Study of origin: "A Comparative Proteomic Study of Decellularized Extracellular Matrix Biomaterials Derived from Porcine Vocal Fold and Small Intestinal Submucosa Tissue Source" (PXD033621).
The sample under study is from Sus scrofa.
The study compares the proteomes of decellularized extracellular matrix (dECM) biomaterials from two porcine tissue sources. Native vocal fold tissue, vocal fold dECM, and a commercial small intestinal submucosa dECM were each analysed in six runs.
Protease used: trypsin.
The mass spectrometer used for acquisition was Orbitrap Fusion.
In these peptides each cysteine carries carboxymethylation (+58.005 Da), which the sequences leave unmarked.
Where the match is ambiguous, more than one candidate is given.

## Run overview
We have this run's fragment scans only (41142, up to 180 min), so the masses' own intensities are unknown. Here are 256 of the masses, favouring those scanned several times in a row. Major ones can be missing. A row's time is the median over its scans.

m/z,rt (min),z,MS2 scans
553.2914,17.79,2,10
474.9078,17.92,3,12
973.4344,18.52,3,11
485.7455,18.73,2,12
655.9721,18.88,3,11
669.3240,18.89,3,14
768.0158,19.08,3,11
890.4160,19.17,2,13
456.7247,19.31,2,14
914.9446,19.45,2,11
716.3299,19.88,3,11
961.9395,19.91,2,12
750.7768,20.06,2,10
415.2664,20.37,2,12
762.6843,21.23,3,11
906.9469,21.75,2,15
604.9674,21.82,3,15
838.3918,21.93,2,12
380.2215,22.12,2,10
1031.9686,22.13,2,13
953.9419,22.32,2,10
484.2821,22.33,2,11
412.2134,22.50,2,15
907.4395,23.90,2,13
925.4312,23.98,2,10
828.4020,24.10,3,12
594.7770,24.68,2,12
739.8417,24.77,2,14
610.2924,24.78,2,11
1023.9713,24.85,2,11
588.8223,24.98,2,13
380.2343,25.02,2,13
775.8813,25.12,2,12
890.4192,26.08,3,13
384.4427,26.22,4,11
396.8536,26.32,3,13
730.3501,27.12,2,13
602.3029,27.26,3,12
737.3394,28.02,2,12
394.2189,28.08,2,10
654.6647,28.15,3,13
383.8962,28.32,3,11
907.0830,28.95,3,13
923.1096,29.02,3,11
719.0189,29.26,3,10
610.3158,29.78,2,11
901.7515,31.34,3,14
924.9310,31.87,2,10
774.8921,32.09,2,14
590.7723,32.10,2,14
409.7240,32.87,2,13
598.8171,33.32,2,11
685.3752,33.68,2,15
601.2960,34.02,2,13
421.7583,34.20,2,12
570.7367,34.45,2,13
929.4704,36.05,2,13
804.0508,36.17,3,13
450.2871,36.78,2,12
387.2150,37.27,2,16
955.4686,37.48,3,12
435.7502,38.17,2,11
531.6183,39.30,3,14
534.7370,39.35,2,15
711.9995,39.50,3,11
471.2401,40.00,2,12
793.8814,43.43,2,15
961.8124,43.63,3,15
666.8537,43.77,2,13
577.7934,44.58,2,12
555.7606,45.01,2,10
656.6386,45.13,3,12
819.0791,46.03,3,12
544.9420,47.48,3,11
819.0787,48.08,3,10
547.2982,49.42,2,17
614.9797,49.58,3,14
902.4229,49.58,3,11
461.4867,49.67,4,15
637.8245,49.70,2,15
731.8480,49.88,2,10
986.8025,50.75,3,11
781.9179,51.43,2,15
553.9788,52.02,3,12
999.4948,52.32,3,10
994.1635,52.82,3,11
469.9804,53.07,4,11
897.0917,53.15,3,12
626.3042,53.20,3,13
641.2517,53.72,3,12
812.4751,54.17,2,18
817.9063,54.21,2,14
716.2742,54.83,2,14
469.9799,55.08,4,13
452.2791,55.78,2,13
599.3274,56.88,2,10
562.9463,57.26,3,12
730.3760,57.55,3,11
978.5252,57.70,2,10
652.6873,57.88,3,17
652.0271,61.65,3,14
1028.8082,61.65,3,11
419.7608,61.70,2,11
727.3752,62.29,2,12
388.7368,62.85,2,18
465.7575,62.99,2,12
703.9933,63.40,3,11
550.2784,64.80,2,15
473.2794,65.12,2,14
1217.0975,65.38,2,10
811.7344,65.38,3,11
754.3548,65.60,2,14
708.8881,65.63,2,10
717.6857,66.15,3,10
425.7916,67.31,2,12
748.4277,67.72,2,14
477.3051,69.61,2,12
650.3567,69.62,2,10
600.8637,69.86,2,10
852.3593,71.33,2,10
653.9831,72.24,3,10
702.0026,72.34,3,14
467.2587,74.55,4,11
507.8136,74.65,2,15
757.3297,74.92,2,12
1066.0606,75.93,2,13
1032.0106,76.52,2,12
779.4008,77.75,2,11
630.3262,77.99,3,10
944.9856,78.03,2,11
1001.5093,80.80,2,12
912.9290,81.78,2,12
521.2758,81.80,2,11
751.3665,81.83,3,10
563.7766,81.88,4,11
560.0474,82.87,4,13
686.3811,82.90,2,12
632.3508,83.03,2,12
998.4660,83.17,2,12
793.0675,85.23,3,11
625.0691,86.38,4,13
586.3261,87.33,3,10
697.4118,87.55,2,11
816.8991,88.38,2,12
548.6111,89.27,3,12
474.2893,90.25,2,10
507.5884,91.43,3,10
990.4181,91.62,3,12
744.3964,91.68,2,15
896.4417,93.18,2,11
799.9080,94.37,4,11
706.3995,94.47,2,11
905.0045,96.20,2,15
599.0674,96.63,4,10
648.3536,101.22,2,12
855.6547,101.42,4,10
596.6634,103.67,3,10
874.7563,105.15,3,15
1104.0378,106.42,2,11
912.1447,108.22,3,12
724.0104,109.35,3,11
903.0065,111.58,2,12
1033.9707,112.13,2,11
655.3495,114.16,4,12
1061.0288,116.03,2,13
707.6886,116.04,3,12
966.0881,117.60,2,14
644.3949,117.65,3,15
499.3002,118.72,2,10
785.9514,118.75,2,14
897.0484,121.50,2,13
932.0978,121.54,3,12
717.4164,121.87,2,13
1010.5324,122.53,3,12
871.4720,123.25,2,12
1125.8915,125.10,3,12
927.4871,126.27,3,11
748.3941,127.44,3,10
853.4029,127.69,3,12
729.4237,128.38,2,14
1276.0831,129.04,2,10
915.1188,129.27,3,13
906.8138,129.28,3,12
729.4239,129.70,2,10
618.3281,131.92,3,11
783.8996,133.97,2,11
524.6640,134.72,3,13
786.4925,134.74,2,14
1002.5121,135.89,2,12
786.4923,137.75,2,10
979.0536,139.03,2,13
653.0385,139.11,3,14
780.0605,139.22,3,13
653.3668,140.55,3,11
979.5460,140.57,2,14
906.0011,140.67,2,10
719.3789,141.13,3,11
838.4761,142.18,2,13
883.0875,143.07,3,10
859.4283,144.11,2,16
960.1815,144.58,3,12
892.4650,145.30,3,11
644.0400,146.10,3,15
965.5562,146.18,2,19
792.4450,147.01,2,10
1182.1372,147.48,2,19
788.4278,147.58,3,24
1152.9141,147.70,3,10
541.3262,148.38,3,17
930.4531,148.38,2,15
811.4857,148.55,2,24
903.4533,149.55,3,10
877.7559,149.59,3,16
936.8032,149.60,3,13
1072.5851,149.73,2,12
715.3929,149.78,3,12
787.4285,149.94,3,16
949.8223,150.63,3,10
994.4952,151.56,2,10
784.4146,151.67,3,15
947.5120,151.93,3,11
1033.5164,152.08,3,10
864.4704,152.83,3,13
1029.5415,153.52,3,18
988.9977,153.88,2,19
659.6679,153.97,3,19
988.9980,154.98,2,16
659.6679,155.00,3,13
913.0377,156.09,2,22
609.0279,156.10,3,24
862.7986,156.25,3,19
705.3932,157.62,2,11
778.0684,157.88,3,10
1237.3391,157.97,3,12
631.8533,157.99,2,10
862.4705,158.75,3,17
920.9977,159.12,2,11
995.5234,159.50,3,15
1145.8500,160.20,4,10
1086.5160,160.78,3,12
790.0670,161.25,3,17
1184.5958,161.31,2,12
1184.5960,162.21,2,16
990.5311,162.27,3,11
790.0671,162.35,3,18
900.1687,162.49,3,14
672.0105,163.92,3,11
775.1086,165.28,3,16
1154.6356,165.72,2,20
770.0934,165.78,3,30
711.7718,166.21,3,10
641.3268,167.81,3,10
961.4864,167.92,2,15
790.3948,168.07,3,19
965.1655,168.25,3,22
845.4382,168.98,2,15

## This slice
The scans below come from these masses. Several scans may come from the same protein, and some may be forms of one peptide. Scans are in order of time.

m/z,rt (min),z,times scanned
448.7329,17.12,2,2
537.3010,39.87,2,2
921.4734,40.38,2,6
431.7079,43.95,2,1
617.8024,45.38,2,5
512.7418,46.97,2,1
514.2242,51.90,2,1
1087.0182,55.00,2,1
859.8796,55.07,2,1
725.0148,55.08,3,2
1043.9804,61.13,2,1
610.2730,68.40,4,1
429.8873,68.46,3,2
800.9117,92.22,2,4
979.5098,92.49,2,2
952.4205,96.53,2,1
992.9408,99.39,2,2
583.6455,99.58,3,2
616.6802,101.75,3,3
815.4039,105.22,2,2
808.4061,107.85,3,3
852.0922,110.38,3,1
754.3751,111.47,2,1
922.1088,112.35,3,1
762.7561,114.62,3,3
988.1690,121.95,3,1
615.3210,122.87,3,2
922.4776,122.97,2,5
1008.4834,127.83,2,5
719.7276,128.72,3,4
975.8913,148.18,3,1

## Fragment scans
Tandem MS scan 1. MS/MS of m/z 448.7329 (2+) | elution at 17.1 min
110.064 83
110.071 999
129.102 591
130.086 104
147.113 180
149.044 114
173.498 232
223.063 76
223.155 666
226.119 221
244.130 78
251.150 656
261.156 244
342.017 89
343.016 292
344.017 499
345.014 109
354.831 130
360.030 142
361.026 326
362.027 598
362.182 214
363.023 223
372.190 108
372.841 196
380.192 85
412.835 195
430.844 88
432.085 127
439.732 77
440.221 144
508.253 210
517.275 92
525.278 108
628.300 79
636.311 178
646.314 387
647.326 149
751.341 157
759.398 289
Possible peptides: {"HLEQQNK": "99%"}
From: Keratin, type II cytoskeletal 8 (A0A480KAI2) (or a close relative)
Marked peaks:
110.064 83 ?
110.071 999 H immonium
129.102 591 y1-H2O
130.086 104 y1-NH3
147.113 180 y1
149.044 114 ?
173.498 232 ?
223.063 76 ?
223.155 666 a2
226.119 221 ?
244.130 78 y2-NH3
251.150 656 b2
261.156 244 y2
342.017 89 ?
343.016 292 ?
344.017 499 ?
345.014 109 ?
354.831 130 ?
360.030 142 ?
361.026 326 ?
362.027 598 ?
362.182 214 b3-H2O
363.023 223 ?
372.190 108 y3-NH3
372.841 196 ?
380.192 85 b3
412.835 195 ?
430.844 88 ?
432.085 127 ?
439.732 77 prec-H2O^2
440.221 144 prec-NH3^2
508.253 210 b4
517.275 92 y4
525.278 108 ?
628.300 79 y5-H2O
636.311 178 b5
646.314 387 y5
647.326 149 ?
751.341 157 ?
759.398 289 y6

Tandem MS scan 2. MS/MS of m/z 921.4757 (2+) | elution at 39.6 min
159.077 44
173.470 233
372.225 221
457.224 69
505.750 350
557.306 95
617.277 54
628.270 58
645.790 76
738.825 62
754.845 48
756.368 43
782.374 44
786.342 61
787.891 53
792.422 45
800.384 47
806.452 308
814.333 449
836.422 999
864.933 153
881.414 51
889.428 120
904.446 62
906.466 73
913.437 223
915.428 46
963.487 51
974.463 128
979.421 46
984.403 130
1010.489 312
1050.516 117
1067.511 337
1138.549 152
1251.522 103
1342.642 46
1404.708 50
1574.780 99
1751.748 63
Possible peptides: unidentified

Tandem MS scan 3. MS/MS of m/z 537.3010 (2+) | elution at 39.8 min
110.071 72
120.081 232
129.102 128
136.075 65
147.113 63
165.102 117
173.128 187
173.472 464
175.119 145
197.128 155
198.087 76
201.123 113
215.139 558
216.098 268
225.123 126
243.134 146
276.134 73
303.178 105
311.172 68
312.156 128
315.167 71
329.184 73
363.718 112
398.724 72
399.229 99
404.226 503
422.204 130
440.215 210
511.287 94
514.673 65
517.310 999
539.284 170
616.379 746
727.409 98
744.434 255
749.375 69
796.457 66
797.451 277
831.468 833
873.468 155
Possible peptides: {"ELSQVLTQR": "99%"}
From: F-actin-capping protein subunit beta (CAPZB, A0A5K1U188)
Marked peaks:
110.071 72 ?
120.081 232 ?
129.102 128 ?
136.075 65 ?
147.113 63 ?
165.102 117 ?
173.128 187 int LS-CO
173.472 464 ?
175.119 145 y1
197.128 155 ?
198.087 76 int SQ-H2O
201.123 113 int LS
215.139 558 a2
216.098 268 int SQ
225.123 126 b2-H2O
243.134 146 b2
276.134 73 ?
303.178 105 y2
311.172 68 int LSQ-H2O
312.156 128 b3-H2O
315.167 71 int SQV
329.184 73 int LSQ
363.718 112 y6-H2O^2
398.724 72 ?
399.229 99 ?
404.226 503 y3
422.204 130 ?
440.215 210 b4-H2O
511.287 94 ?
514.673 65 ?
517.310 999 y4
539.284 170 b5-H2O
616.379 746 y5
727.409 98 y6-NH3
744.434 255 y6
749.375 69 ?
796.457 66 ?
797.451 277 ?
831.468 833 y7
873.468 155 ?

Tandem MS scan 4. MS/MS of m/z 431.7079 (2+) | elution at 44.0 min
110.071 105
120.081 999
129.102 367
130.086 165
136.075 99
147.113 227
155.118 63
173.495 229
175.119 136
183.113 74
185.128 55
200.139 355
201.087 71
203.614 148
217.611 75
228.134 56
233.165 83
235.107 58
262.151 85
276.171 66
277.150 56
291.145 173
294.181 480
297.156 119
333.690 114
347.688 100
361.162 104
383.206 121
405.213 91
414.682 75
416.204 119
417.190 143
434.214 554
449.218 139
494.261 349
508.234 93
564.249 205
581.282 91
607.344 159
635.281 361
Possible peptides: {"NLADCLR": "99%"}
From: Proteasome subunit beta (PSMB2, A0A8D1MNS8)
Marked peaks:
110.071 105 ?
120.081 999 ?
129.102 367 ?
130.086 165 ?
136.075 99 ?
147.113 227 ?
155.118 63 ?
173.495 229 ?
175.119 136 y1
183.113 74 ?
185.128 55 ?
200.139 355 a2
201.087 71 ?
203.614 148 ?
217.611 75 ?
228.134 56 b2
233.165 83 ?
235.107 58 ?
262.151 85 ?
276.171 66 ?
277.150 56 ?
291.145 173 ?
294.181 480 ?
297.156 119 ?
333.690 114 ?
347.688 100 ?
361.162 104 ?
383.206 121 ?
405.213 91 ?
414.682 75 ?
416.204 119 ?
417.190 143 ?
434.214 554 ?
449.218 139 y3
494.261 349 ?
508.234 93 ?
564.249 205 y4
581.282 91 ?
607.344 159 ?
635.281 361 y5

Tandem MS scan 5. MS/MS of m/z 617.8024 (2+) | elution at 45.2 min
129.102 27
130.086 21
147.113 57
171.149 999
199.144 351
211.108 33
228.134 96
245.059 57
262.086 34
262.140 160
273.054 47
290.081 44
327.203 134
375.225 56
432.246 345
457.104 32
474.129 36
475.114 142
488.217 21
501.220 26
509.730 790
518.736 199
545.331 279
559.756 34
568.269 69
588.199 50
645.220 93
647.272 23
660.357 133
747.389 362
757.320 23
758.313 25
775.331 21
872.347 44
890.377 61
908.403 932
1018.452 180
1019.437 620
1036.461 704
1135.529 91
Possible peptides: {"VVQCSDLGLDK": "99%"}
From: Decorin (DCN, Q9XSD9)
Marked peaks:
129.102 27 y1-H2O
130.086 21 y1-NH3
147.113 57 y1
171.149 999 a2
199.144 351 b2
211.108 33 ?
228.134 96 int VQ
245.059 57 ?
262.086 34 int QC-CO
262.140 160 y2
273.054 47 ?
290.081 44 int QC
327.203 134 b3
375.225 56 y3
432.246 345 y4
457.104 32 ?
474.129 36 ?
475.114 142 ?
488.217 21 b4
501.220 26 ?
509.730 790 y9-H2O^2
518.736 199 y9^2
545.331 279 y5
559.756 34 y10-NH3^2
568.269 69 y10^2
588.199 50 ?
645.220 93 ?
647.272 23 ?
660.357 133 y6
747.389 362 y7
757.320 23 ?
758.313 25 ?
775.331 21 ?
872.347 44 ?
890.377 61 ?
908.403 932 y8
1018.452 180 y9-H2O
1019.437 620 y9-NH3
1036.461 704 y9
1135.529 91 y10

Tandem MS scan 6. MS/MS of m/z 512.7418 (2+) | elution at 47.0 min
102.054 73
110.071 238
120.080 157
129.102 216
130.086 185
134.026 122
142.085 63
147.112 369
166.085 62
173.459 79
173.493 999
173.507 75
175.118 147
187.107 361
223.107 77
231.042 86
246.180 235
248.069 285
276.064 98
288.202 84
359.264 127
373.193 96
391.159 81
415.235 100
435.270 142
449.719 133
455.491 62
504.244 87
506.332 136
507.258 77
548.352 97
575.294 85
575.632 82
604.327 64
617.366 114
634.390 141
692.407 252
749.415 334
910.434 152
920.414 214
Possible peptides: {"NCDQFLVK": "99%"}
From: Cytoplasmic aconitate hydratase (ACO1, A0A8D1WH67)
Marked peaks:
102.054 73 ?
110.071 238 ?
120.080 157 F immonium
129.102 216 y1-H2O
130.086 185 y1-NH3
134.026 122 ?
142.085 63 ?
147.112 369 y1
166.085 62 ?
173.459 79 ?
173.493 999 ?
173.507 75 ?
175.118 147 ?
187.107 361 ?
223.107 77 ?
231.042 86 ?
246.180 235 y2
248.069 285 a2
276.064 98 b2
288.202 84 ?
359.264 127 y3
373.193 96 ?
391.159 81 int DQF
415.235 100 ?
435.270 142 ?
449.719 133 ?
455.491 62 ?
504.244 87 int DQFL
506.332 136 y4
507.258 77 ?
548.352 97 ?
575.294 85 ?
575.632 82 ?
604.327 64 ?
617.366 114 y5-NH3
634.390 141 y5
692.407 252 ?
749.415 334 y6
910.434 152 y7
920.414 214 ?

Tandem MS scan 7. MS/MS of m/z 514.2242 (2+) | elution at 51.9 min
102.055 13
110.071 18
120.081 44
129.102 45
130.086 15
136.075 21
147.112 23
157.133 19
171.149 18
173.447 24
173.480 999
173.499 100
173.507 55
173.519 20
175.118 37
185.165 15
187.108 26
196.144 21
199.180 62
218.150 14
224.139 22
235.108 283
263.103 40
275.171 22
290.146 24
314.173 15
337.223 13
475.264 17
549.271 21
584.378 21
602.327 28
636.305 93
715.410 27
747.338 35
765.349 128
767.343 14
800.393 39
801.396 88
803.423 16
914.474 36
Possible peptides: {"DFESCLGAK": "99%"}
From: Cytoplasmic aconitate hydratase (ACO1, A0A8D1WH67)
Marked peaks:
102.055 13 E immonium
110.071 18 ?
120.081 44 F immonium
129.102 45 y1-H2O
130.086 15 y1-NH3
136.075 21 ?
147.112 23 y1
157.133 19 ?
171.149 18 ?
173.447 24 ?
173.480 999 ?
173.499 100 ?
173.507 55 ?
173.519 20 ?
175.118 37 ?
185.165 15 ?
187.108 26 ?
196.144 21 ?
199.180 62 ?
218.150 14 y2
224.139 22 ?
235.108 283 a2
263.103 40 b2
275.171 22 y3
290.146 24 ?
314.173 15 ?
337.223 13 ?
475.264 17 ?
549.271 21 y5
584.378 21 ?
602.327 28 ?
636.305 93 y6
715.410 27 ?
747.338 35 y7-H2O
765.349 128 y7
767.343 14 ?
800.393 39 ?
801.396 88 ?
803.423 16 ?
914.474 36 ?

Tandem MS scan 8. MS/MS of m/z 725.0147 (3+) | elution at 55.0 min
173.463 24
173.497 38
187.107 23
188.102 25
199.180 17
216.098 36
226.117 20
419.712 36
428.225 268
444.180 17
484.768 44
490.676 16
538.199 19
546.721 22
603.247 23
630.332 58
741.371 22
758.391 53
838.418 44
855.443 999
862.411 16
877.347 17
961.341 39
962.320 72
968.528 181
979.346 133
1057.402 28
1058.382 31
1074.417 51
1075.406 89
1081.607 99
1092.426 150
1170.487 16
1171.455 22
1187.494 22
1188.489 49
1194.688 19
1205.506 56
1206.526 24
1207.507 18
Possible peptides: {"NTSDANSCQIIIPQNQVNR": "90%"}
From: Rab GDP dissociation inhibitor beta (GDI2, Q6Q7J2)
Marked peaks:
173.463 24 ?
173.497 38 ?
187.107 23 ?
188.102 25 a2
199.180 17 ?
216.098 36 b2
226.117 20 int PQ
419.712 36 y7-NH3^2
428.225 268 y7^2
444.180 17 ?
484.768 44 y8^2
490.676 16 ?
538.199 19 ?
546.721 22 ?
603.247 23 ?
630.332 58 y5
741.371 22 y6-NH3
758.391 53 y6
838.418 44 y7-NH3
855.443 999 y7
862.411 16 ?
877.347 17 ?
961.341 39 b9-H2O
962.320 72 b9-NH3
968.528 181 y8
979.346 133 b9
1057.402 28 ?
1058.382 31 ?
1074.417 51 b10-H2O
1075.406 89 b10-NH3
1081.607 99 y9
1092.426 150 b10
1170.487 16 ?
1171.455 22 ?
1187.494 22 b11-H2O
1188.489 49 b11-NH3
1194.688 19 y10
1205.506 56 b11
1206.526 24 ?
1207.507 18 ?

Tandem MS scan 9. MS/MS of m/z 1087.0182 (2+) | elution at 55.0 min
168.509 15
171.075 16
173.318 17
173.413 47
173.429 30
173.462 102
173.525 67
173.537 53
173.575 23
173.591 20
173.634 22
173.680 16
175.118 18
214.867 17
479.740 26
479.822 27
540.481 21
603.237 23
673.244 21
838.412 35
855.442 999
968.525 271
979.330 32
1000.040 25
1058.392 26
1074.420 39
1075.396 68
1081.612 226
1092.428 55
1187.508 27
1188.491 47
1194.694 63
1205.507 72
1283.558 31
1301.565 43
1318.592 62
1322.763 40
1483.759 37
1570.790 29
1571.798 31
Same neutral mass as scan 8, at another charge and at about the same time. Shared peaks include scan 8's b9, b10, b11, y7, y8, y9 and y10.
Possible peptides: {"NTSDANSCQIIIPQNQVNR": "90%"}
From: Rab GDP dissociation inhibitor beta (GDI2, Q6Q7J2)
Marked peaks:
168.509 15 ?
171.075 16 ?
173.318 17 ?
173.413 47 ?
173.429 30 ?
173.462 102 ?
173.525 67 ?
173.537 53 ?
173.575 23 ?
173.591 20 ?
173.634 22 ?
173.680 16 ?
175.118 18 y1
214.867 17 ?
479.740 26 ?
479.822 27 ?
540.481 21 ?
603.237 23 b6
673.244 21 b7-NH3
838.412 35 y7-NH3
855.442 999 y7
968.525 271 y8
979.330 32 b9
1000.040 25 ?
1058.392 26 ?
1074.420 39 b10-H2O
1075.396 68 b10-NH3
1081.612 226 y9
1092.428 55 b10
1187.508 27 b11-H2O
1188.491 47 b11-NH3
1194.694 63 y10
1205.507 72 b11
1283.558 31 ?
1301.565 43 b12-NH3
1318.592 62 b12
1322.763 40 y11
1483.759 37 y12
1570.790 29 y13
1571.798 31 y13 isotope

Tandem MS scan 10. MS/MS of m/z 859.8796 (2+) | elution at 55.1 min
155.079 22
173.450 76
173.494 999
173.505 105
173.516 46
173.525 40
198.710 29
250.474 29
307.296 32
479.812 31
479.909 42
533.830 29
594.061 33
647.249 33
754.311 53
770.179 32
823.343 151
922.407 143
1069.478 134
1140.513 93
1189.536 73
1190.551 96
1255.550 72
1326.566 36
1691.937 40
Possible peptides: {"FGSTADAFVSDDETTR": "90%"}
From: Transport and Golgi organization protein 1 homolog (A0A8D1DHG8)
Marked peaks:
155.079 22 ?
173.450 76 ?
173.494 999 ?
173.505 105 ?
173.516 46 ?
173.525 40 ?
198.710 29 ?
250.474 29 ?
307.296 32 ?
479.812 31 ?
479.909 42 ?
533.830 29 ?
594.061 33 ?
647.249 33 ?
754.311 53 ?
770.179 32 ?
823.343 151 y7
922.407 143 y8
1069.478 134 y9
1140.513 93 y10
1189.536 73 ?
1190.551 96 ?
1255.550 72 y11
1326.566 36 y12
1691.937 40 ?

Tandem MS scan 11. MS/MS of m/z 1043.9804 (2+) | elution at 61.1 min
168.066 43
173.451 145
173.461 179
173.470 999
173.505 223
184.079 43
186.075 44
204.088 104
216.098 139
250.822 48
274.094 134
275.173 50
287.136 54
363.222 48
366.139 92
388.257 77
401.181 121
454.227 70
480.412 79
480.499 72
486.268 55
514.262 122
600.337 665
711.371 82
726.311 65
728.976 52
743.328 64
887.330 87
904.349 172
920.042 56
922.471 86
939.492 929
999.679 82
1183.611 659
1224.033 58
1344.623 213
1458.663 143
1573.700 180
Possible peptides: {"SQANLDNCPFPNQPDLQK": "99%"}
From: Cystatin C (CST3, A0A8D1FEU4)
Marked peaks:
168.066 43 ?
173.451 145 ?
173.461 179 ?
173.470 999 ?
173.505 223 ?
184.079 43 ?
186.075 44 ?
204.088 104 ?
216.098 139 b2
250.822 48 ?
274.094 134 ?
275.173 50 y2
287.136 54 b3
363.222 48 ?
366.139 92 ?
388.257 77 y3
401.181 121 b4
454.227 70 int QPDL
480.412 79 ?
480.499 72 ?
486.268 55 a5
514.262 122 b5
600.337 665 y5
711.371 82 y6-NH3
726.311 65 b7-NH3
728.976 52 ?
743.328 64 b7
887.330 87 b8-NH3
904.349 172 b8
920.042 56 ?
922.471 86 y8-NH3
939.492 929 y8
999.679 82 ?
1183.611 659 y10
1224.033 58 ?
1344.623 213 y11
1458.663 143 y12
1573.700 180 y13

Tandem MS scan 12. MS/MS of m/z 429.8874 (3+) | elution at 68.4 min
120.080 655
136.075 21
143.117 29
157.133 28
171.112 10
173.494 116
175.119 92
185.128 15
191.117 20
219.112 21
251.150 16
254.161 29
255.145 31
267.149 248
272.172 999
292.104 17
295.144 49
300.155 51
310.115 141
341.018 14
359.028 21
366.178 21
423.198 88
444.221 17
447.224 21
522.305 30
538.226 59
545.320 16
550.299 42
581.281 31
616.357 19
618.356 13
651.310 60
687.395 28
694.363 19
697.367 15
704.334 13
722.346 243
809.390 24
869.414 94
Possible peptides: {"FFALDLHGDPR": "99%"}
From: a variant or close relative of Liver carboxylesterase (Q29550)
Marked peaks:
120.080 655 F immonium
136.075 21 ?
143.117 29 ?
157.133 28 int AL-CO
171.112 10 ?
173.494 116 ?
175.119 92 y1
185.128 15 int AL
191.117 20 int FA-CO
219.112 21 int FA
251.150 16 int LH
254.161 29 y2-H2O
255.145 31 y2-NH3
267.149 248 a2
272.172 999 y2
292.104 17 ?
295.144 49 b2
300.155 51 int ALD
310.115 141 int HGD
341.018 14 ?
359.028 21 ?
366.178 21 b3
423.198 88 int DLHG
444.221 17 y4
447.224 21 int FALD
522.305 30 ?
538.226 59 ?
545.320 16 ?
550.299 42 ?
581.281 31 y5
616.357 19 ?
618.356 13 ?
651.310 60 ?
687.395 28 ?
694.363 19 y6
697.367 15 ?
704.334 13 ?
722.346 243 ?
809.390 24 y7
869.414 94 ?

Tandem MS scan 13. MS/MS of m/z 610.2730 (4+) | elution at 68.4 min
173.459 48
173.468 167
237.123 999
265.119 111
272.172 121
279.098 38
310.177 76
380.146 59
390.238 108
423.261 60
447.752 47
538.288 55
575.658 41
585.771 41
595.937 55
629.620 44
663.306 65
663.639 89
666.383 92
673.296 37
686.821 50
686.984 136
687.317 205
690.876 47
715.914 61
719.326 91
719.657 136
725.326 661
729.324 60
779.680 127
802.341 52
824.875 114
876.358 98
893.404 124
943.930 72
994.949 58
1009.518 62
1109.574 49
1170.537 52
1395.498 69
Possible peptides: {"TYDATTHFETTCDDIKDIYK": "99%"}
From: a variant or close relative of Rab GDP dissociation inhibitor beta (GDI2, Q6Q7J2)
Marked peaks:
173.459 48 ?
173.468 167 ?
237.123 999 a2
265.119 111 b2
272.172 121 ?
279.098 38 int YD
310.177 76 y2
380.146 59 b3
390.238 108 y6^2
423.261 60 y3
447.752 47 y7^2
538.288 55 y4
575.658 41 ?
585.771 41 y9^2
595.937 55 y14^3
629.620 44 y15^3
663.306 65 y16^3
663.639 89 y16^3 isotope
666.383 92 y5
673.296 37 ?
686.821 50 y11^2
686.984 136 y17^3
687.317 205 y17^3 isotope
690.876 47 ?
715.914 61 ?
719.326 91 ?
719.657 136 ?
725.326 661 y18^3
729.324 60 ?
779.680 127 y19^3
802.341 52 ?
824.875 114 y13^2
876.358 98 ?
893.404 124 y14^2
943.930 72 y15^2
994.949 58 ?
1009.518 62 y8
1109.574 49 ?
1170.537 52 y9
1395.498 69 ?

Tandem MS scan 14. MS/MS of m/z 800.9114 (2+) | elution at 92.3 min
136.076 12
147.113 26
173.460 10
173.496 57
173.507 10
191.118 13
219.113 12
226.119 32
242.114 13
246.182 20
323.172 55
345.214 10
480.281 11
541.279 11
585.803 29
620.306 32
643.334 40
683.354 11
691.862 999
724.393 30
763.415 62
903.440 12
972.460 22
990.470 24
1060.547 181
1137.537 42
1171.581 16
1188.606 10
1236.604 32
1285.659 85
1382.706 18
Possible peptides: {"FAPPQPAEPWSFVK": "99%"}
From: Liver carboxylesterase (Q29550)
Marked peaks:
136.076 12 ?
147.113 26 y1
173.460 10 ?
173.496 57 ?
173.507 10 ?
191.118 13 a2
219.113 12 b2
226.119 32 int PQ
242.114 13 ?
246.182 20 y2
323.172 55 int PPQ
345.214 10 ?
480.281 11 y4
541.279 11 b5
585.803 29 y10-H2O^2
620.306 32 int PPQPAE
643.334 40 y11^2
683.354 11 ?
691.862 999 y12^2
724.393 30 ?
763.415 62 y6
903.440 12 ?
972.460 22 ?
990.470 24 ?
1060.547 181 y9
1137.537 42 ?
1171.581 16 y10-NH3
1188.606 10 y10
1236.604 32 ?
1285.659 85 y11
1382.706 18 y12

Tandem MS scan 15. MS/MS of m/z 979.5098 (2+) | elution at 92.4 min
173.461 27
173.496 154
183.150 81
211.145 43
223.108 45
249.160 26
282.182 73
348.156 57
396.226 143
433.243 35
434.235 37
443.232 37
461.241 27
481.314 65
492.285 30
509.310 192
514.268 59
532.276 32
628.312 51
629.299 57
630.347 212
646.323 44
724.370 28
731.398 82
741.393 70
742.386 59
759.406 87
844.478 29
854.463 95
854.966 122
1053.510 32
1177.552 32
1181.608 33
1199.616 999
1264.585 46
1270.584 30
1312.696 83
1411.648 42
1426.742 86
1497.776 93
Possible peptides: {"SYPIANIPEELTPVATDK": "99%"}
From: Liver carboxylesterase (Q29550)
Marked peaks:
173.461 27 ?
173.496 154 ?
183.150 81 int PI-CO
211.145 43 int PI
223.108 45 a2
249.160 26 ?
282.182 73 int PIA
348.156 57 b3
396.226 143 int PIAN
433.243 35 a4
434.235 37 ?
443.232 37 b4-H2O
461.241 27 b4
481.314 65 ?
492.285 30 ?
509.310 192 int PIANI
514.268 59 b5-H2O
532.276 32 b5
628.312 51 b6-H2O
629.299 57 b6-NH3
630.347 212 y6
646.323 44 b6
724.370 28 ?
731.398 82 y7
741.393 70 b7-H2O
742.386 59 b7-NH3
759.406 87 b7
844.478 29 y8
854.463 95 y16^2
854.966 122 y16^2 isotope
1053.510 32 ?
1177.552 32 ?
1181.608 33 y11-H2O
1199.616 999 y11
1264.585 46 ?
1270.584 30 ?
1312.696 83 y12
1411.648 42 ?
1426.742 86 y13
1497.776 93 y14

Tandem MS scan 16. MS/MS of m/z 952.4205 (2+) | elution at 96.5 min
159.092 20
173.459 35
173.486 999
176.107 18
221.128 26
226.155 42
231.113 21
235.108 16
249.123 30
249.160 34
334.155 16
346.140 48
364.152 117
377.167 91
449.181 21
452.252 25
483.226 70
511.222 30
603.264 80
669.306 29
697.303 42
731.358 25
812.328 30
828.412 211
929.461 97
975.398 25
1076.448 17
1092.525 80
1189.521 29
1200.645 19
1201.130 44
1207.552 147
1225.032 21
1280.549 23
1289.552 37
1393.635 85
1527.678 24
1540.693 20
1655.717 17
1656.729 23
Possible peptides: {"FTDFWDYTPKPEPSSS": "99%"}
From: Apolipoprotein C-III (APOC3, P27917)
Marked peaks:
159.092 20 W immonium
173.459 35 ?
173.486 999 ?
176.107 18 ?
221.128 26 a2
226.155 42 int PK
231.113 21 b2-H2O
235.108 16 ?
249.123 30 b2
249.160 34 ?
334.155 16 int FW
346.140 48 b3-H2O
364.152 117 b3
377.167 91 y4
449.181 21 int DFW
452.252 25 int PKPE
483.226 70 a4
511.222 30 b4
603.264 80 y6
669.306 29 a5
697.303 42 b5
731.358 25 y7
812.328 30 b6
828.412 211 y8
929.461 97 y9
975.398 25 b7
1076.448 17 b8
1092.525 80 y10
1189.521 29 ?
1200.645 19 ?
1201.130 44 ?
1207.552 147 y11
1225.032 21 ?
1280.549 23 ?
1289.552 37 ?
1393.635 85 y12
1527.678 24 b12
1540.693 20 y13
1655.717 17 y14
1656.729 23 y14 isotope

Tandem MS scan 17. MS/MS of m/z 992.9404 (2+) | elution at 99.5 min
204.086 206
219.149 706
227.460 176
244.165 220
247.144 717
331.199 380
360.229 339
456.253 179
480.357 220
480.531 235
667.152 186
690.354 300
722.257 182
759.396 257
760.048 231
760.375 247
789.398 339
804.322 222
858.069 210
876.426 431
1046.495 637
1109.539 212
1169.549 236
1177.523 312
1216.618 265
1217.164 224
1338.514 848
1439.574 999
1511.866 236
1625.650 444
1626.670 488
Possible peptides: {"VFIWTCDDASGNTWSPK": "99%"}
From: Protein SEC13 homolog (SEC13, A0A8W4FIU8)
Marked peaks:
204.086 206 ?
219.149 706 a2
227.460 176 ?
244.165 220 y2
247.144 717 b2
331.199 380 y3
360.229 339 b3
456.253 179 ?
480.357 220 ?
480.531 235 ?
667.152 186 ?
690.354 300 ?
722.257 182 ?
759.396 257 ?
760.048 231 ?
760.375 247 ?
789.398 339 y7
804.322 222 y14-H2O^2
858.069 210 ?
876.426 431 y8
1046.495 637 ?
1109.539 212 ?
1169.549 236 ?
1177.523 312 y11
1216.618 265 ?
1217.164 224 ?
1338.514 848 y12
1439.574 999 y13
1511.866 236 ?
1625.650 444 y14
1626.670 488 ?

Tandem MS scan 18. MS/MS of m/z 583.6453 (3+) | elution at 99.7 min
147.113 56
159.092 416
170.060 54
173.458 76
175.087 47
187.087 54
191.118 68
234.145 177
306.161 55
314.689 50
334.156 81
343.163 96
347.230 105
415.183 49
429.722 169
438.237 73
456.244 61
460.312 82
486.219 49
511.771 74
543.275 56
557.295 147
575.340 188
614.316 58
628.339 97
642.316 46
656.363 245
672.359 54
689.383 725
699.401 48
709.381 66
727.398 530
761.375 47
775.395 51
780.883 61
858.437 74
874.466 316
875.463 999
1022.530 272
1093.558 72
Possible peptides: {"LKGEEVAFWNDLLSK": "99%"}
From: Liver carboxylesterase (Q29550)
Marked peaks:
147.113 56 y1
159.092 416 W immonium
170.060 54 ?
173.458 76 ?
175.087 47 ?
187.087 54 ?
191.118 68 ?
234.145 177 y2
306.161 55 int FW-CO
314.689 50 ?
334.156 81 int FW
343.163 96 int NDL
347.230 105 y3
415.183 49 int GEEV
429.722 169 y7-NH3^2
438.237 73 y7^2
456.244 61 int NDLL
460.312 82 y4
486.219 49 ?
511.771 74 y8^2
543.275 56 ?
557.295 147 b5
575.340 188 y5
614.316 58 ?
628.339 97 ?
642.316 46 ?
656.363 245 b6
672.359 54 y6-NH3
689.383 725 y6
699.401 48 a7
709.381 66 b7-H2O
727.398 530 b7
761.375 47 ?
775.395 51 ?
780.883 61 ?
858.437 74 y7-NH3
874.466 316 b8
875.463 999 y7
1022.530 272 y8
1093.558 72 y9

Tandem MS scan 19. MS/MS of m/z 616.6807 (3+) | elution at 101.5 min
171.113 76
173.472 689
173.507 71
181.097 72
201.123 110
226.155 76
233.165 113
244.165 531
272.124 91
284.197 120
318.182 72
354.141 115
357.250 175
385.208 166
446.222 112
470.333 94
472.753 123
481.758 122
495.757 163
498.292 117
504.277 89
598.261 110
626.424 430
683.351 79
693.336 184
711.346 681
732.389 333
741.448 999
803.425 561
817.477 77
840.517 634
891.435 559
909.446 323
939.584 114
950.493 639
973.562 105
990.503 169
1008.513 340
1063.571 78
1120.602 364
Possible peptides: {"ESHPFLPTVVDGVLLPK": "99%"}
From: Liver carboxylesterase (Q29550)
Marked peaks:
171.113 76 ?
173.472 689 ?
173.507 71 ?
181.097 72 ?
201.123 110 int TV
226.155 76 y2-H2O
233.165 113 ?
244.165 531 y2
272.124 91 int VDG
284.197 120 ?
318.182 72 ?
354.141 115 b3
357.250 175 y3
385.208 166 int DGVL
446.222 112 b8-H2O^2
470.333 94 y4
472.753 123 ?
481.758 122 ?
495.757 163 b9-H2O^2
498.292 117 ?
504.277 89 ?
598.261 110 b5
626.424 430 y6
683.351 79 a6
693.336 184 b6-H2O
711.346 681 b6
732.389 333 ?
741.448 999 y7
803.425 561 ?
817.477 77 ?
840.517 634 y8
891.435 559 b8-H2O
909.446 323 b8
939.584 114 y9
950.493 639 ?
973.562 105 ?
990.503 169 b9-H2O
1008.513 340 b9
1063.571 78 ?
1120.602 364 ?

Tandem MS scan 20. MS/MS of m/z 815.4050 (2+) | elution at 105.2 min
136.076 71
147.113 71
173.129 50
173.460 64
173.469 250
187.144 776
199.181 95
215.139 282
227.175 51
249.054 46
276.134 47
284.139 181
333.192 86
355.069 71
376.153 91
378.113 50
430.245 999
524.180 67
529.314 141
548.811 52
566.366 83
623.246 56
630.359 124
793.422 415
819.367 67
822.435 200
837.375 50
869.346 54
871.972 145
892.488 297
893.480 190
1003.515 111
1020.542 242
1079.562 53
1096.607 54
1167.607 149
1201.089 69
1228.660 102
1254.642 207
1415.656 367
Possible peptides: {"TLCSFQVYTVPWK": "99%"}
From: Cystatin C (CST3, A0A8D1FEU4)
Marked peaks:
136.076 71 Y immonium
147.113 71 y1
173.129 50 ?
173.460 64 ?
173.469 250 ?
187.144 776 a2
199.181 95 ?
215.139 282 b2
227.175 51 ?
249.054 46 int CS
276.134 47 int FQ
284.139 181 int PW
333.192 86 y2
355.069 71 ?
376.153 91 b3
378.113 50 ?
430.245 999 y3
524.180 67 int CSFQ
529.314 141 y4
548.811 52 ?
566.366 83 ?
623.246 56 ?
630.359 124 y5
793.422 415 y6
819.367 67 b7-H2O
822.435 200 ?
837.375 50 b7
869.346 54 ?
871.972 145 ?
892.488 297 y7
893.480 190 ?
1003.515 111 y8-NH3
1020.542 242 y8
1079.562 53 ?
1096.607 54 ?
1167.607 149 y9
1201.089 69 ?
1228.660 102 ?
1254.642 207 y10
1415.656 367 y11

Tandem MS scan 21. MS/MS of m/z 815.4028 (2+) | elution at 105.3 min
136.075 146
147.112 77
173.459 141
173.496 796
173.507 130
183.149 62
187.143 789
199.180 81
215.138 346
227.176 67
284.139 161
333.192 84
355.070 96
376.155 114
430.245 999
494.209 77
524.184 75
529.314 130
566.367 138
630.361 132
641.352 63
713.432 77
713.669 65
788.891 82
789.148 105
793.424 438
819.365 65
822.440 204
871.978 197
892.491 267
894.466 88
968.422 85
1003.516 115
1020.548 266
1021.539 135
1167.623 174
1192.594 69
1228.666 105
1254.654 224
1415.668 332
The same precursor as scan 20 and at about the same time. The peaks in common include that scan's y4, y5, y6, y7, y8, y9, y10 and y11.
Possible peptides: {"TLCSFQVYTVPWK": "99%"}
From: Cystatin C (CST3, A0A8D1FEU4)
Marked peaks:
136.075 146 Y immonium
147.112 77 y1
173.459 141 ?
173.496 796 ?
173.507 130 ?
183.149 62 ?
187.143 789 a2
199.180 81 ?
215.138 346 b2
227.176 67 ?
284.139 161 int PW
333.192 84 y2
355.070 96 ?
376.155 114 b3
430.245 999 y3
494.209 77 ?
524.184 75 int CSFQ
529.314 130 y4
566.367 138 ?
630.361 132 y5
641.352 63 ?
713.432 77 ?
713.669 65 ?
788.891 82 ?
789.148 105 ?
793.424 438 y6
819.365 65 b7-H2O
822.440 204 ?
871.978 197 ?
892.491 267 y7
894.466 88 ?
968.422 85 ?
1003.516 115 y8-NH3
1020.548 266 y8
1021.539 135 ?
1167.623 174 y9
1192.594 69 ?
1228.666 105 ?
1254.654 224 y10
1415.668 332 y11

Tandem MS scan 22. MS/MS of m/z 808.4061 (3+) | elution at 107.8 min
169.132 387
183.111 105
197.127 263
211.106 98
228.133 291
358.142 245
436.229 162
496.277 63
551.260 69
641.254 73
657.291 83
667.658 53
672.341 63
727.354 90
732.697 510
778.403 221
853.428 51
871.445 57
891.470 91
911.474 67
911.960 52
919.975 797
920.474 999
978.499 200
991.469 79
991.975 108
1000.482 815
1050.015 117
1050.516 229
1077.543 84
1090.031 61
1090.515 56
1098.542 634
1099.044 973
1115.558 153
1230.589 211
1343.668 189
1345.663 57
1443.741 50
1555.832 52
Possible peptides: {"INPVCPADLVIDHSIQVDFNR": "99%"}
From: Cytoplasmic aconitate hydratase (ACO1, A0A8D1WH67)
Marked peaks:
169.132 387 int PV-CO
183.111 105 ?
197.127 263 int PV
211.106 98 b2-NH3
228.133 291 b2
358.142 245 int PVC
436.229 162 y3
496.277 63 int PADLV
551.260 69 y4
641.254 73 ?
657.291 83 ?
667.658 53 ?
672.341 63 y11^2
727.354 90 ?
732.697 510 y19^3
778.403 221 ?
853.428 51 ?
871.445 57 y15^2
891.470 91 y7
911.474 67 ?
911.960 52 ?
919.975 797 y16^2
920.474 999 y16^2 isotope
978.499 200 y8
991.469 79 y17-H2O^2
991.975 108 y17-NH3^2
1000.482 815 y17^2
1050.015 117 y18^2
1050.516 229 y18^2 isotope
1077.543 84 ?
1090.031 61 y19-NH3^2
1090.515 56 ?
1098.542 634 y19^2
1099.044 973 y19^2 isotope
1115.558 153 y9
1230.589 211 y10
1343.668 189 y11
1345.663 57 ?
1443.741 50 ?
1555.832 52 y13

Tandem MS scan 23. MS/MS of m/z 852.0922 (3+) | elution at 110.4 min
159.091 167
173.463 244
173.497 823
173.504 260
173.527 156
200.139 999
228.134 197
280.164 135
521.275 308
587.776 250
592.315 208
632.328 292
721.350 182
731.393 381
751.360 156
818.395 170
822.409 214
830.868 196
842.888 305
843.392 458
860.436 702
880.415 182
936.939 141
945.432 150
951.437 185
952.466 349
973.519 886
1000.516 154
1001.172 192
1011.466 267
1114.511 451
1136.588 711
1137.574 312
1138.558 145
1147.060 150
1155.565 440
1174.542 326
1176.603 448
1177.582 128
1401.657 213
Possible peptides: not identified

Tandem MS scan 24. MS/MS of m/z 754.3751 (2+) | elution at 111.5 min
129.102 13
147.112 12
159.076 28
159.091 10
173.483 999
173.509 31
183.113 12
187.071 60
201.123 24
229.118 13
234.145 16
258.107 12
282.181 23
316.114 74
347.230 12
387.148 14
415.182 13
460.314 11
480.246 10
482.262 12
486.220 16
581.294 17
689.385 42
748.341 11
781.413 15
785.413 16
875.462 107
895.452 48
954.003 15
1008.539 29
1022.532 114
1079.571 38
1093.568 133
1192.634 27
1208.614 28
Relative to scan 18, the neutral mass is about 241.18 Da lighter. Shared peaks include that scan's y1, y2, y3, y4, y6, y7, y8 and y9. Shifted by that mass: scan 18's b5 to 316.11 (b3 here), b6 to 415.18 (b4 here), b7 to 486.22 (b5 here).
Possible peptides: {"GEEVAFWNDLLSK": "99%"}
From: Liver carboxylesterase (Q29550)
Marked peaks:
129.102 13 y1-H2O
147.112 12 y1
159.076 28 a2
159.091 10 W immonium
173.483 999 ?
173.509 31 ?
183.113 12 ?
187.071 60 b2
201.123 24 ?
229.118 13 ?
234.145 16 y2
258.107 12 ?
282.181 23 ?
316.114 74 b3
347.230 12 y3
387.148 14 ?
415.182 13 b4
460.314 11 y4
480.246 10 ?
482.262 12 ?
486.220 16 b5
581.294 17 ?
689.385 42 y6
748.341 11 ?
781.413 15 ?
785.413 16 ?
875.462 107 y7
895.452 48 ?
954.003 15 ?
1008.539 29 ?
1022.532 114 y8
1079.571 38 ?
1093.568 133 y9
1192.634 27 y10
1208.614 28 ?

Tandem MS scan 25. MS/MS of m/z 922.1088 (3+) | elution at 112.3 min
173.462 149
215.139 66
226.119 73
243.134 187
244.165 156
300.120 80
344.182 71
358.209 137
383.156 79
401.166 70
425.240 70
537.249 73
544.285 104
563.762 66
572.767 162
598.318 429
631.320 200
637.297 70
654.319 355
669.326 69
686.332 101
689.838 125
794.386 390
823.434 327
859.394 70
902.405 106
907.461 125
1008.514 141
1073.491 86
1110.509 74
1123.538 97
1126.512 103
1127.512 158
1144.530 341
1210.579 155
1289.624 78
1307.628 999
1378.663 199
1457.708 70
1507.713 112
Possible peptides: {"IETVNESWNALEAPSDTLYSWNPK": "99%"}
From: Cytoplasmic aconitate hydratase (ACO1, A0A8D1WH67)
Marked peaks:
173.462 149 ?
215.139 66 a2
226.119 73 ?
243.134 187 b2
244.165 156 y2
300.120 80 int PSD
344.182 71 b3
358.209 137 y3
383.156 79 ?
401.166 70 int PSDT
425.240 70 b4-H2O
537.249 73 ?
544.285 104 y4
563.762 66 ?
572.767 162 ?
598.318 429 ?
631.320 200 y5
637.297 70 ?
654.319 355 y11^2
669.326 69 ?
686.332 101 b6
689.838 125 y12^2
794.386 390 y6
823.434 327 ?
859.394 70 ?
902.405 106 ?
907.461 125 y7
1008.514 141 y8
1073.491 86 b9
1110.509 74 ?
1123.538 97 y9
1126.512 103 b10-H2O
1127.512 158 b10-NH3
1144.530 341 b10
1210.579 155 y10
1289.624 78 y11-H2O
1307.628 999 y11
1378.663 199 y12
1457.708 70 b13
1507.713 112 y13

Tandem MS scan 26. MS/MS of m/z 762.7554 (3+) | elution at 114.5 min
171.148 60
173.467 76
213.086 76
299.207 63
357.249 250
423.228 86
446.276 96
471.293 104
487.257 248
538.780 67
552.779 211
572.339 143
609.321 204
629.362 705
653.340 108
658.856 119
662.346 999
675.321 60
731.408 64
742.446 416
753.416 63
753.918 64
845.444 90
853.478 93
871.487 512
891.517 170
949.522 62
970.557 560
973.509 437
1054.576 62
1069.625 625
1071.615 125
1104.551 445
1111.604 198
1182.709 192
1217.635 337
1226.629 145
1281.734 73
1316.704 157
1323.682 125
Possible peptides: {"KAVFN[+0.9840]GLNQMIVVELGTNPLK": "95%"}
From: Decorin (DCN, Q9XSD9)
Marked peaks:
171.148 60 ?
173.467 76 ?
213.086 76 ?
299.207 63 b3
357.249 250 y3
423.228 86 b8^2
446.276 96 b4
471.293 104 y4
487.257 248 b9^2
538.780 67 ?
552.779 211 b10^2
572.339 143 y5
609.321 204 b11^2
629.362 705 y6
653.340 108 ?
658.856 119 b12^2
662.346 999 ?
675.321 60 ?
731.408 64 b7
742.446 416 y7
753.416 63 ?
753.918 64 ?
845.444 90 b8
853.478 93 y8-H2O
871.487 512 y8
891.517 170 ?
949.522 62 ?
970.557 560 y9
973.509 437 b9
1054.576 62 ?
1069.625 625 y10
1071.615 125 ?
1104.551 445 b10
1111.604 198 ?
1182.709 192 y11
1217.635 337 b11
1226.629 145 ?
1281.734 73 ?
1316.704 157 b12
1323.682 125 ?

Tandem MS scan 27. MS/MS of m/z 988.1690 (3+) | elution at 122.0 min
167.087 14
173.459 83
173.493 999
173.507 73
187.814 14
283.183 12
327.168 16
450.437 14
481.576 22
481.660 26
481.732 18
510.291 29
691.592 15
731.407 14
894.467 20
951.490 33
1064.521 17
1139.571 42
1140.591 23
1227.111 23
Possible peptides: {"IDPLAPLDKVCLLGCGVSTGYGAAVNTAK": "60%"}
From: S-(hydroxymethyl)glutathione dehydrogenase (ADH5, A0A8D1IUK2), if the peptide is right
Marked peaks:
167.087 14 ?
173.459 83 ?
173.493 999 ?
173.507 73 ?
187.814 14 ?
283.183 12 ?
327.168 16 ?
450.437 14 ?
481.576 22 ?
481.660 26 ?
481.732 18 ?
510.291 29 b5
691.592 15 ?
731.407 14 y8
894.467 20 y9
951.490 33 y10
1064.521 17 y21^2
1139.571 42 y12
1140.591 23 ?
1227.111 23 y24^2

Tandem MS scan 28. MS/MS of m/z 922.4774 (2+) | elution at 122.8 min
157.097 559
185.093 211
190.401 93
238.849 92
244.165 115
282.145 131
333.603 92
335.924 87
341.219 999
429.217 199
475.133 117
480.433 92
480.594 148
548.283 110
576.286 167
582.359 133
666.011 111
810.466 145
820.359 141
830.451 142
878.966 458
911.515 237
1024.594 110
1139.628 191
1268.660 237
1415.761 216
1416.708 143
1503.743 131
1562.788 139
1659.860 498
Possible peptides: {"SPPFFEDLTLDLQPPK": "99%"}
From: Cytoplasmic aconitate hydratase (ACO1, A0A8D1WH67)
Marked peaks:
157.097 559 a2
185.093 211 b2
190.401 93 ?
238.849 92 ?
244.165 115 y2
282.145 131 b3
333.603 92 ?
335.924 87 ?
341.219 999 y3
429.217 199 b4
475.133 117 ?
480.433 92 ?
480.594 148 ?
548.283 110 a5
576.286 167 b5
582.359 133 y5
666.011 111 ?
810.466 145 y7
820.359 141 b7
830.451 142 y14^2
878.966 458 y15^2
911.515 237 y8
1024.594 110 y9
1139.628 191 y10
1268.660 237 y11
1415.761 216 y12
1416.708 143 ?
1503.743 131 b13
1562.788 139 y13
1659.860 498 y14

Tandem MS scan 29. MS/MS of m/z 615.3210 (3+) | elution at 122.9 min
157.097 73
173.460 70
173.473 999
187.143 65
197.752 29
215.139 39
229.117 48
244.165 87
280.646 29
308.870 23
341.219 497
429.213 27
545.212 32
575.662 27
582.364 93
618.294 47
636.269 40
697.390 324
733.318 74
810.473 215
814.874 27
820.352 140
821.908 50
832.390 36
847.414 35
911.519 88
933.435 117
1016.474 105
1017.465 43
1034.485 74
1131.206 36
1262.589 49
Same neutral mass as scan 28, at another charge and at about the same time. Recurring here: that scan's b4, b7, y2, y3, y5, y7 and y8.
Possible peptides: {"SPPFFEDLTLDLQPPK": "99%"}
From: Cytoplasmic aconitate hydratase (ACO1, A0A8D1WH67)
Marked peaks:
157.097 73 a2
173.460 70 ?
173.473 999 ?
187.143 65 int LT-CO
197.752 29 ?
215.139 39 int LT
229.117 48 int DL
244.165 87 y2
280.646 29 ?
308.870 23 ?
341.219 497 y3
429.213 27 b4
545.212 32 ?
575.662 27 ?
582.364 93 y5
618.294 47 int PPFFE
636.269 40 int PFFED
697.390 324 y6
733.318 74 int PPFFED
810.473 215 y7
814.874 27 ?
820.352 140 b7
821.908 50 ?
832.390 36 ?
847.414 35 ?
911.519 88 y8
933.435 117 b8
1016.474 105 b9-H2O
1017.465 43 ?
1034.485 74 b9
1131.206 36 ?
1262.589 49 b11

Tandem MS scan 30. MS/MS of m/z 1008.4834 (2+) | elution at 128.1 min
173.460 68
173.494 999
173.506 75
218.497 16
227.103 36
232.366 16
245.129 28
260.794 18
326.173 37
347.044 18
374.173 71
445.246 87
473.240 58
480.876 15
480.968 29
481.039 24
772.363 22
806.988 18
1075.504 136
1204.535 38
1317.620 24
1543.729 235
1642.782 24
Possible peptides: {"FPEVPELEPLGPMCPFR": "90%"}
From: Decorin (DCN, Q9XSD9)
Marked peaks:
173.460 68 ?
173.494 999 ?
173.506 75 ?
218.497 16 ?
227.103 36 ?
232.366 16 ?
245.129 28 b2
260.794 18 ?
326.173 37 int PEV
347.044 18 ?
374.173 71 b3
445.246 87 a4
473.240 58 b4
480.876 15 ?
480.968 29 ?
481.039 24 ?
772.363 22 y13^2
806.988 18 ?
1075.504 136 y9
1204.535 38 y10
1317.620 24 y11
1543.729 235 y13
1642.782 24 y14

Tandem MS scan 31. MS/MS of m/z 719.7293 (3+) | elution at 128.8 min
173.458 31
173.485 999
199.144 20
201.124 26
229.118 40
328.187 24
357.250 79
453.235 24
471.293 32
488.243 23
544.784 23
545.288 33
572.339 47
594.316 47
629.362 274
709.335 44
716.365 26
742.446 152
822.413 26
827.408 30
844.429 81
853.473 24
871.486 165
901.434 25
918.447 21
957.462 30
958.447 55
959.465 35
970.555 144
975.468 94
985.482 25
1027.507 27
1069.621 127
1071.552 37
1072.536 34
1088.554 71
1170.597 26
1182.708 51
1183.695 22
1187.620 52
Against scan 26, this peptide measures about 129.08 Da lighter. The peaks in common include that scan's y4, y5, y6, y7, y8, y9, y10 and y11. Moved by the same mass: that scan's b8 to 716.37 (b7 here), b9 to 844.43 (b8 here), b10 to 975.47 (b9 here), b11 to 1088.55 (b10 here), b12 to 1187.62 (b11 here).
Possible peptides: {"AVFNGLNQMIVVELGTNPLK": "99%"}
From: Decorin (DCN, Q9XSD9)
Marked peaks:
173.458 31 ?
173.485 999 ?
199.144 20 int VV
201.124 26 int VE-CO
229.118 40 int VE
328.187 24 int VVE
357.250 79 y3
453.235 24 ?
471.293 32 y4
488.243 23 ?
544.784 23 ?
545.288 33 ?
572.339 47 y5
594.316 47 ?
629.362 274 y6
709.335 44 ?
716.365 26 b7
742.446 152 y7
822.413 26 ?
827.408 30 b8-NH3
844.429 81 b8
853.473 24 y8-H2O
871.486 165 y8
901.434 25 ?
918.447 21 ?
957.462 30 b9-H2O
958.447 55 b9-NH3
959.465 35 ?
970.555 144 y9
975.468 94 b9
985.482 25 ?
1027.507 27 ?
1069.621 127 y10
1071.552 37 ?
1072.536 34 ?
1088.554 71 b10
1170.597 26 b11-NH3
1182.708 51 y11
1183.695 22 ?
1187.620 52 b11

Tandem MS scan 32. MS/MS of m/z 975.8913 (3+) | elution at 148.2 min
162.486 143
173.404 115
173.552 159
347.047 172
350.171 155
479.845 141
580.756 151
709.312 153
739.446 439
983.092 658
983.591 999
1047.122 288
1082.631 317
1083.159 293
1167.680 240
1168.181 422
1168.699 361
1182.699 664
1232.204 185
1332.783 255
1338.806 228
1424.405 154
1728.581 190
Possible peptides: {"YVSLEGLAQPVAVFLGVPFAKPPLGSLR": "90%"}
From: Liver carboxylesterase (Q29550)
Marked peaks:
162.486 143 ?
173.404 115 ?
173.552 159 ?
347.047 172 ?
350.171 155 b3
479.845 141 ?
580.756 151 ?
709.312 153 ?
739.446 439 y7
983.092 658 y19^2
983.591 999 y19^2 isotope
1047.122 288 y20^2
1082.631 317 y21^2
1083.159 293 ?
1167.680 240 y23^2
1168.181 422 y23^2 isotope
1168.699 361 ?
1182.699 664 y11
1232.204 185 y24^2
1332.783 255 ?
1338.806 228 y13
1424.405 154 ?
1728.581 190 ?

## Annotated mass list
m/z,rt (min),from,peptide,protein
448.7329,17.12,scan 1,HLEQQNK,"Keratin, type II cytoskeletal 8 (A0A480KAI2) (or a close relative)"
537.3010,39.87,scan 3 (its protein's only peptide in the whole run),ELSQVLTQR,CAPZB (rests on one peptide)
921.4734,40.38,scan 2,no label,-
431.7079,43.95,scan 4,NLADCLR,PSMB2
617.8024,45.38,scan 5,VVQCSDLGLDK,DCN
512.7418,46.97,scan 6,NCDQFLVK,ACO1
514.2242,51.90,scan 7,DFESCLGAK,ACO1
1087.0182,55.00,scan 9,NTSDANSCQIIIPQNQVNR,GDI2
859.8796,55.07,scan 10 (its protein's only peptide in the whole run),FGSTADAFVSDDETTR,Transport and Golgi organization protein 1 homolog (A0A8D1DHG8) (rests on one peptide)
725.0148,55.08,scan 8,NTSDANSCQIIIPQNQVNR,GDI2
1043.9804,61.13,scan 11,SQANLDNCPFPNQPDLQK,CST3
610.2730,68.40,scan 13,TYDATTHFETTCDDIKDIYK,a variant or close relative of GDI2
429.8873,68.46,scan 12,FFALDLHGDPR,a variant or close relative of Liver carboxylesterase (Q29550)
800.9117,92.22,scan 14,FAPPQPAEPWSFVK,Liver carboxylesterase (Q29550)
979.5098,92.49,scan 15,SYPIANIPEELTPVATDK,Liver carboxylesterase (Q29550)
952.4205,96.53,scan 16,FTDFWDYTPKPEPSSS,APOC3
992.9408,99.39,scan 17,VFIWTCDDASGNTWSPK,SEC13
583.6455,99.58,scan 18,LKGEEVAFWNDLLSK,Liver carboxylesterase (Q29550)
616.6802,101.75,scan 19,ESHPFLPTVVDGVLLPK,Liver carboxylesterase (Q29550)
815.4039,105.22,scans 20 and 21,TLCSFQVYTVPWK,CST3
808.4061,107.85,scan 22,INPVCPADLVIDHSIQVDFNR,ACO1
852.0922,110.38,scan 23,no label,-
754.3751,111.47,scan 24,GEEVAFWNDLLSK,Liver carboxylesterase (Q29550)
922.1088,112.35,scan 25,IETVNESWNALEAPSDTLYSWNPK,ACO1
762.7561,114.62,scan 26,KAVFN[+0.9840]GLNQMIVVELGTNPLK,DCN
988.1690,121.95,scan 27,IDPLAPLDKVCLLGCGVSTGYGAAVNTAK (uncertain),"ADH5, if the peptide is right"
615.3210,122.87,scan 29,SPPFFEDLTLDLQPPK,ACO1
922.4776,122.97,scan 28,SPPFFEDLTLDLQPPK,ACO1
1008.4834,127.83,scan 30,FPEVPELEPLGPMCPFR,DCN
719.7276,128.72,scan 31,AVFNGLNQMIVVELGTNPLK,DCN
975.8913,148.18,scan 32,YVSLEGLAQPVAVFLGVPFAKPPLGSLR,Liver carboxylesterase (Q29550)

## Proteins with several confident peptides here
- Scans 5, 26, 30 and 31: 4 peptides of Decorin (DCN, Q9XSD9). These scans cover residues 42-58, 65-75 and 168-188 of its 360 residues.
- Scans 6, 7, 22, 25, 28 and 29: 5 peptides of Cytoplasmic aconitate hydratase (ACO1, A0A8D1WH67). These scans cover residues 49-56, 114-134, 388-396, 616-639 and 645-660 of its 919 residues.
- Scans 8, 9 and 13: 2 peptides of Rab GDP dissociation inhibitor beta (GDI2, Q6Q7J2) or of its close relatives.
- Scans 11, 20 and 21: 2 peptides of Cystatin C (CST3, A0A8D1FEU4). These scans cover residues 151-168 and 170-182 of its 195 residues.
- Scans 12, 14, 15, 18, 19, 24 and 32: 7 peptides of Liver carboxylesterase (Q29550) or of its close relatives.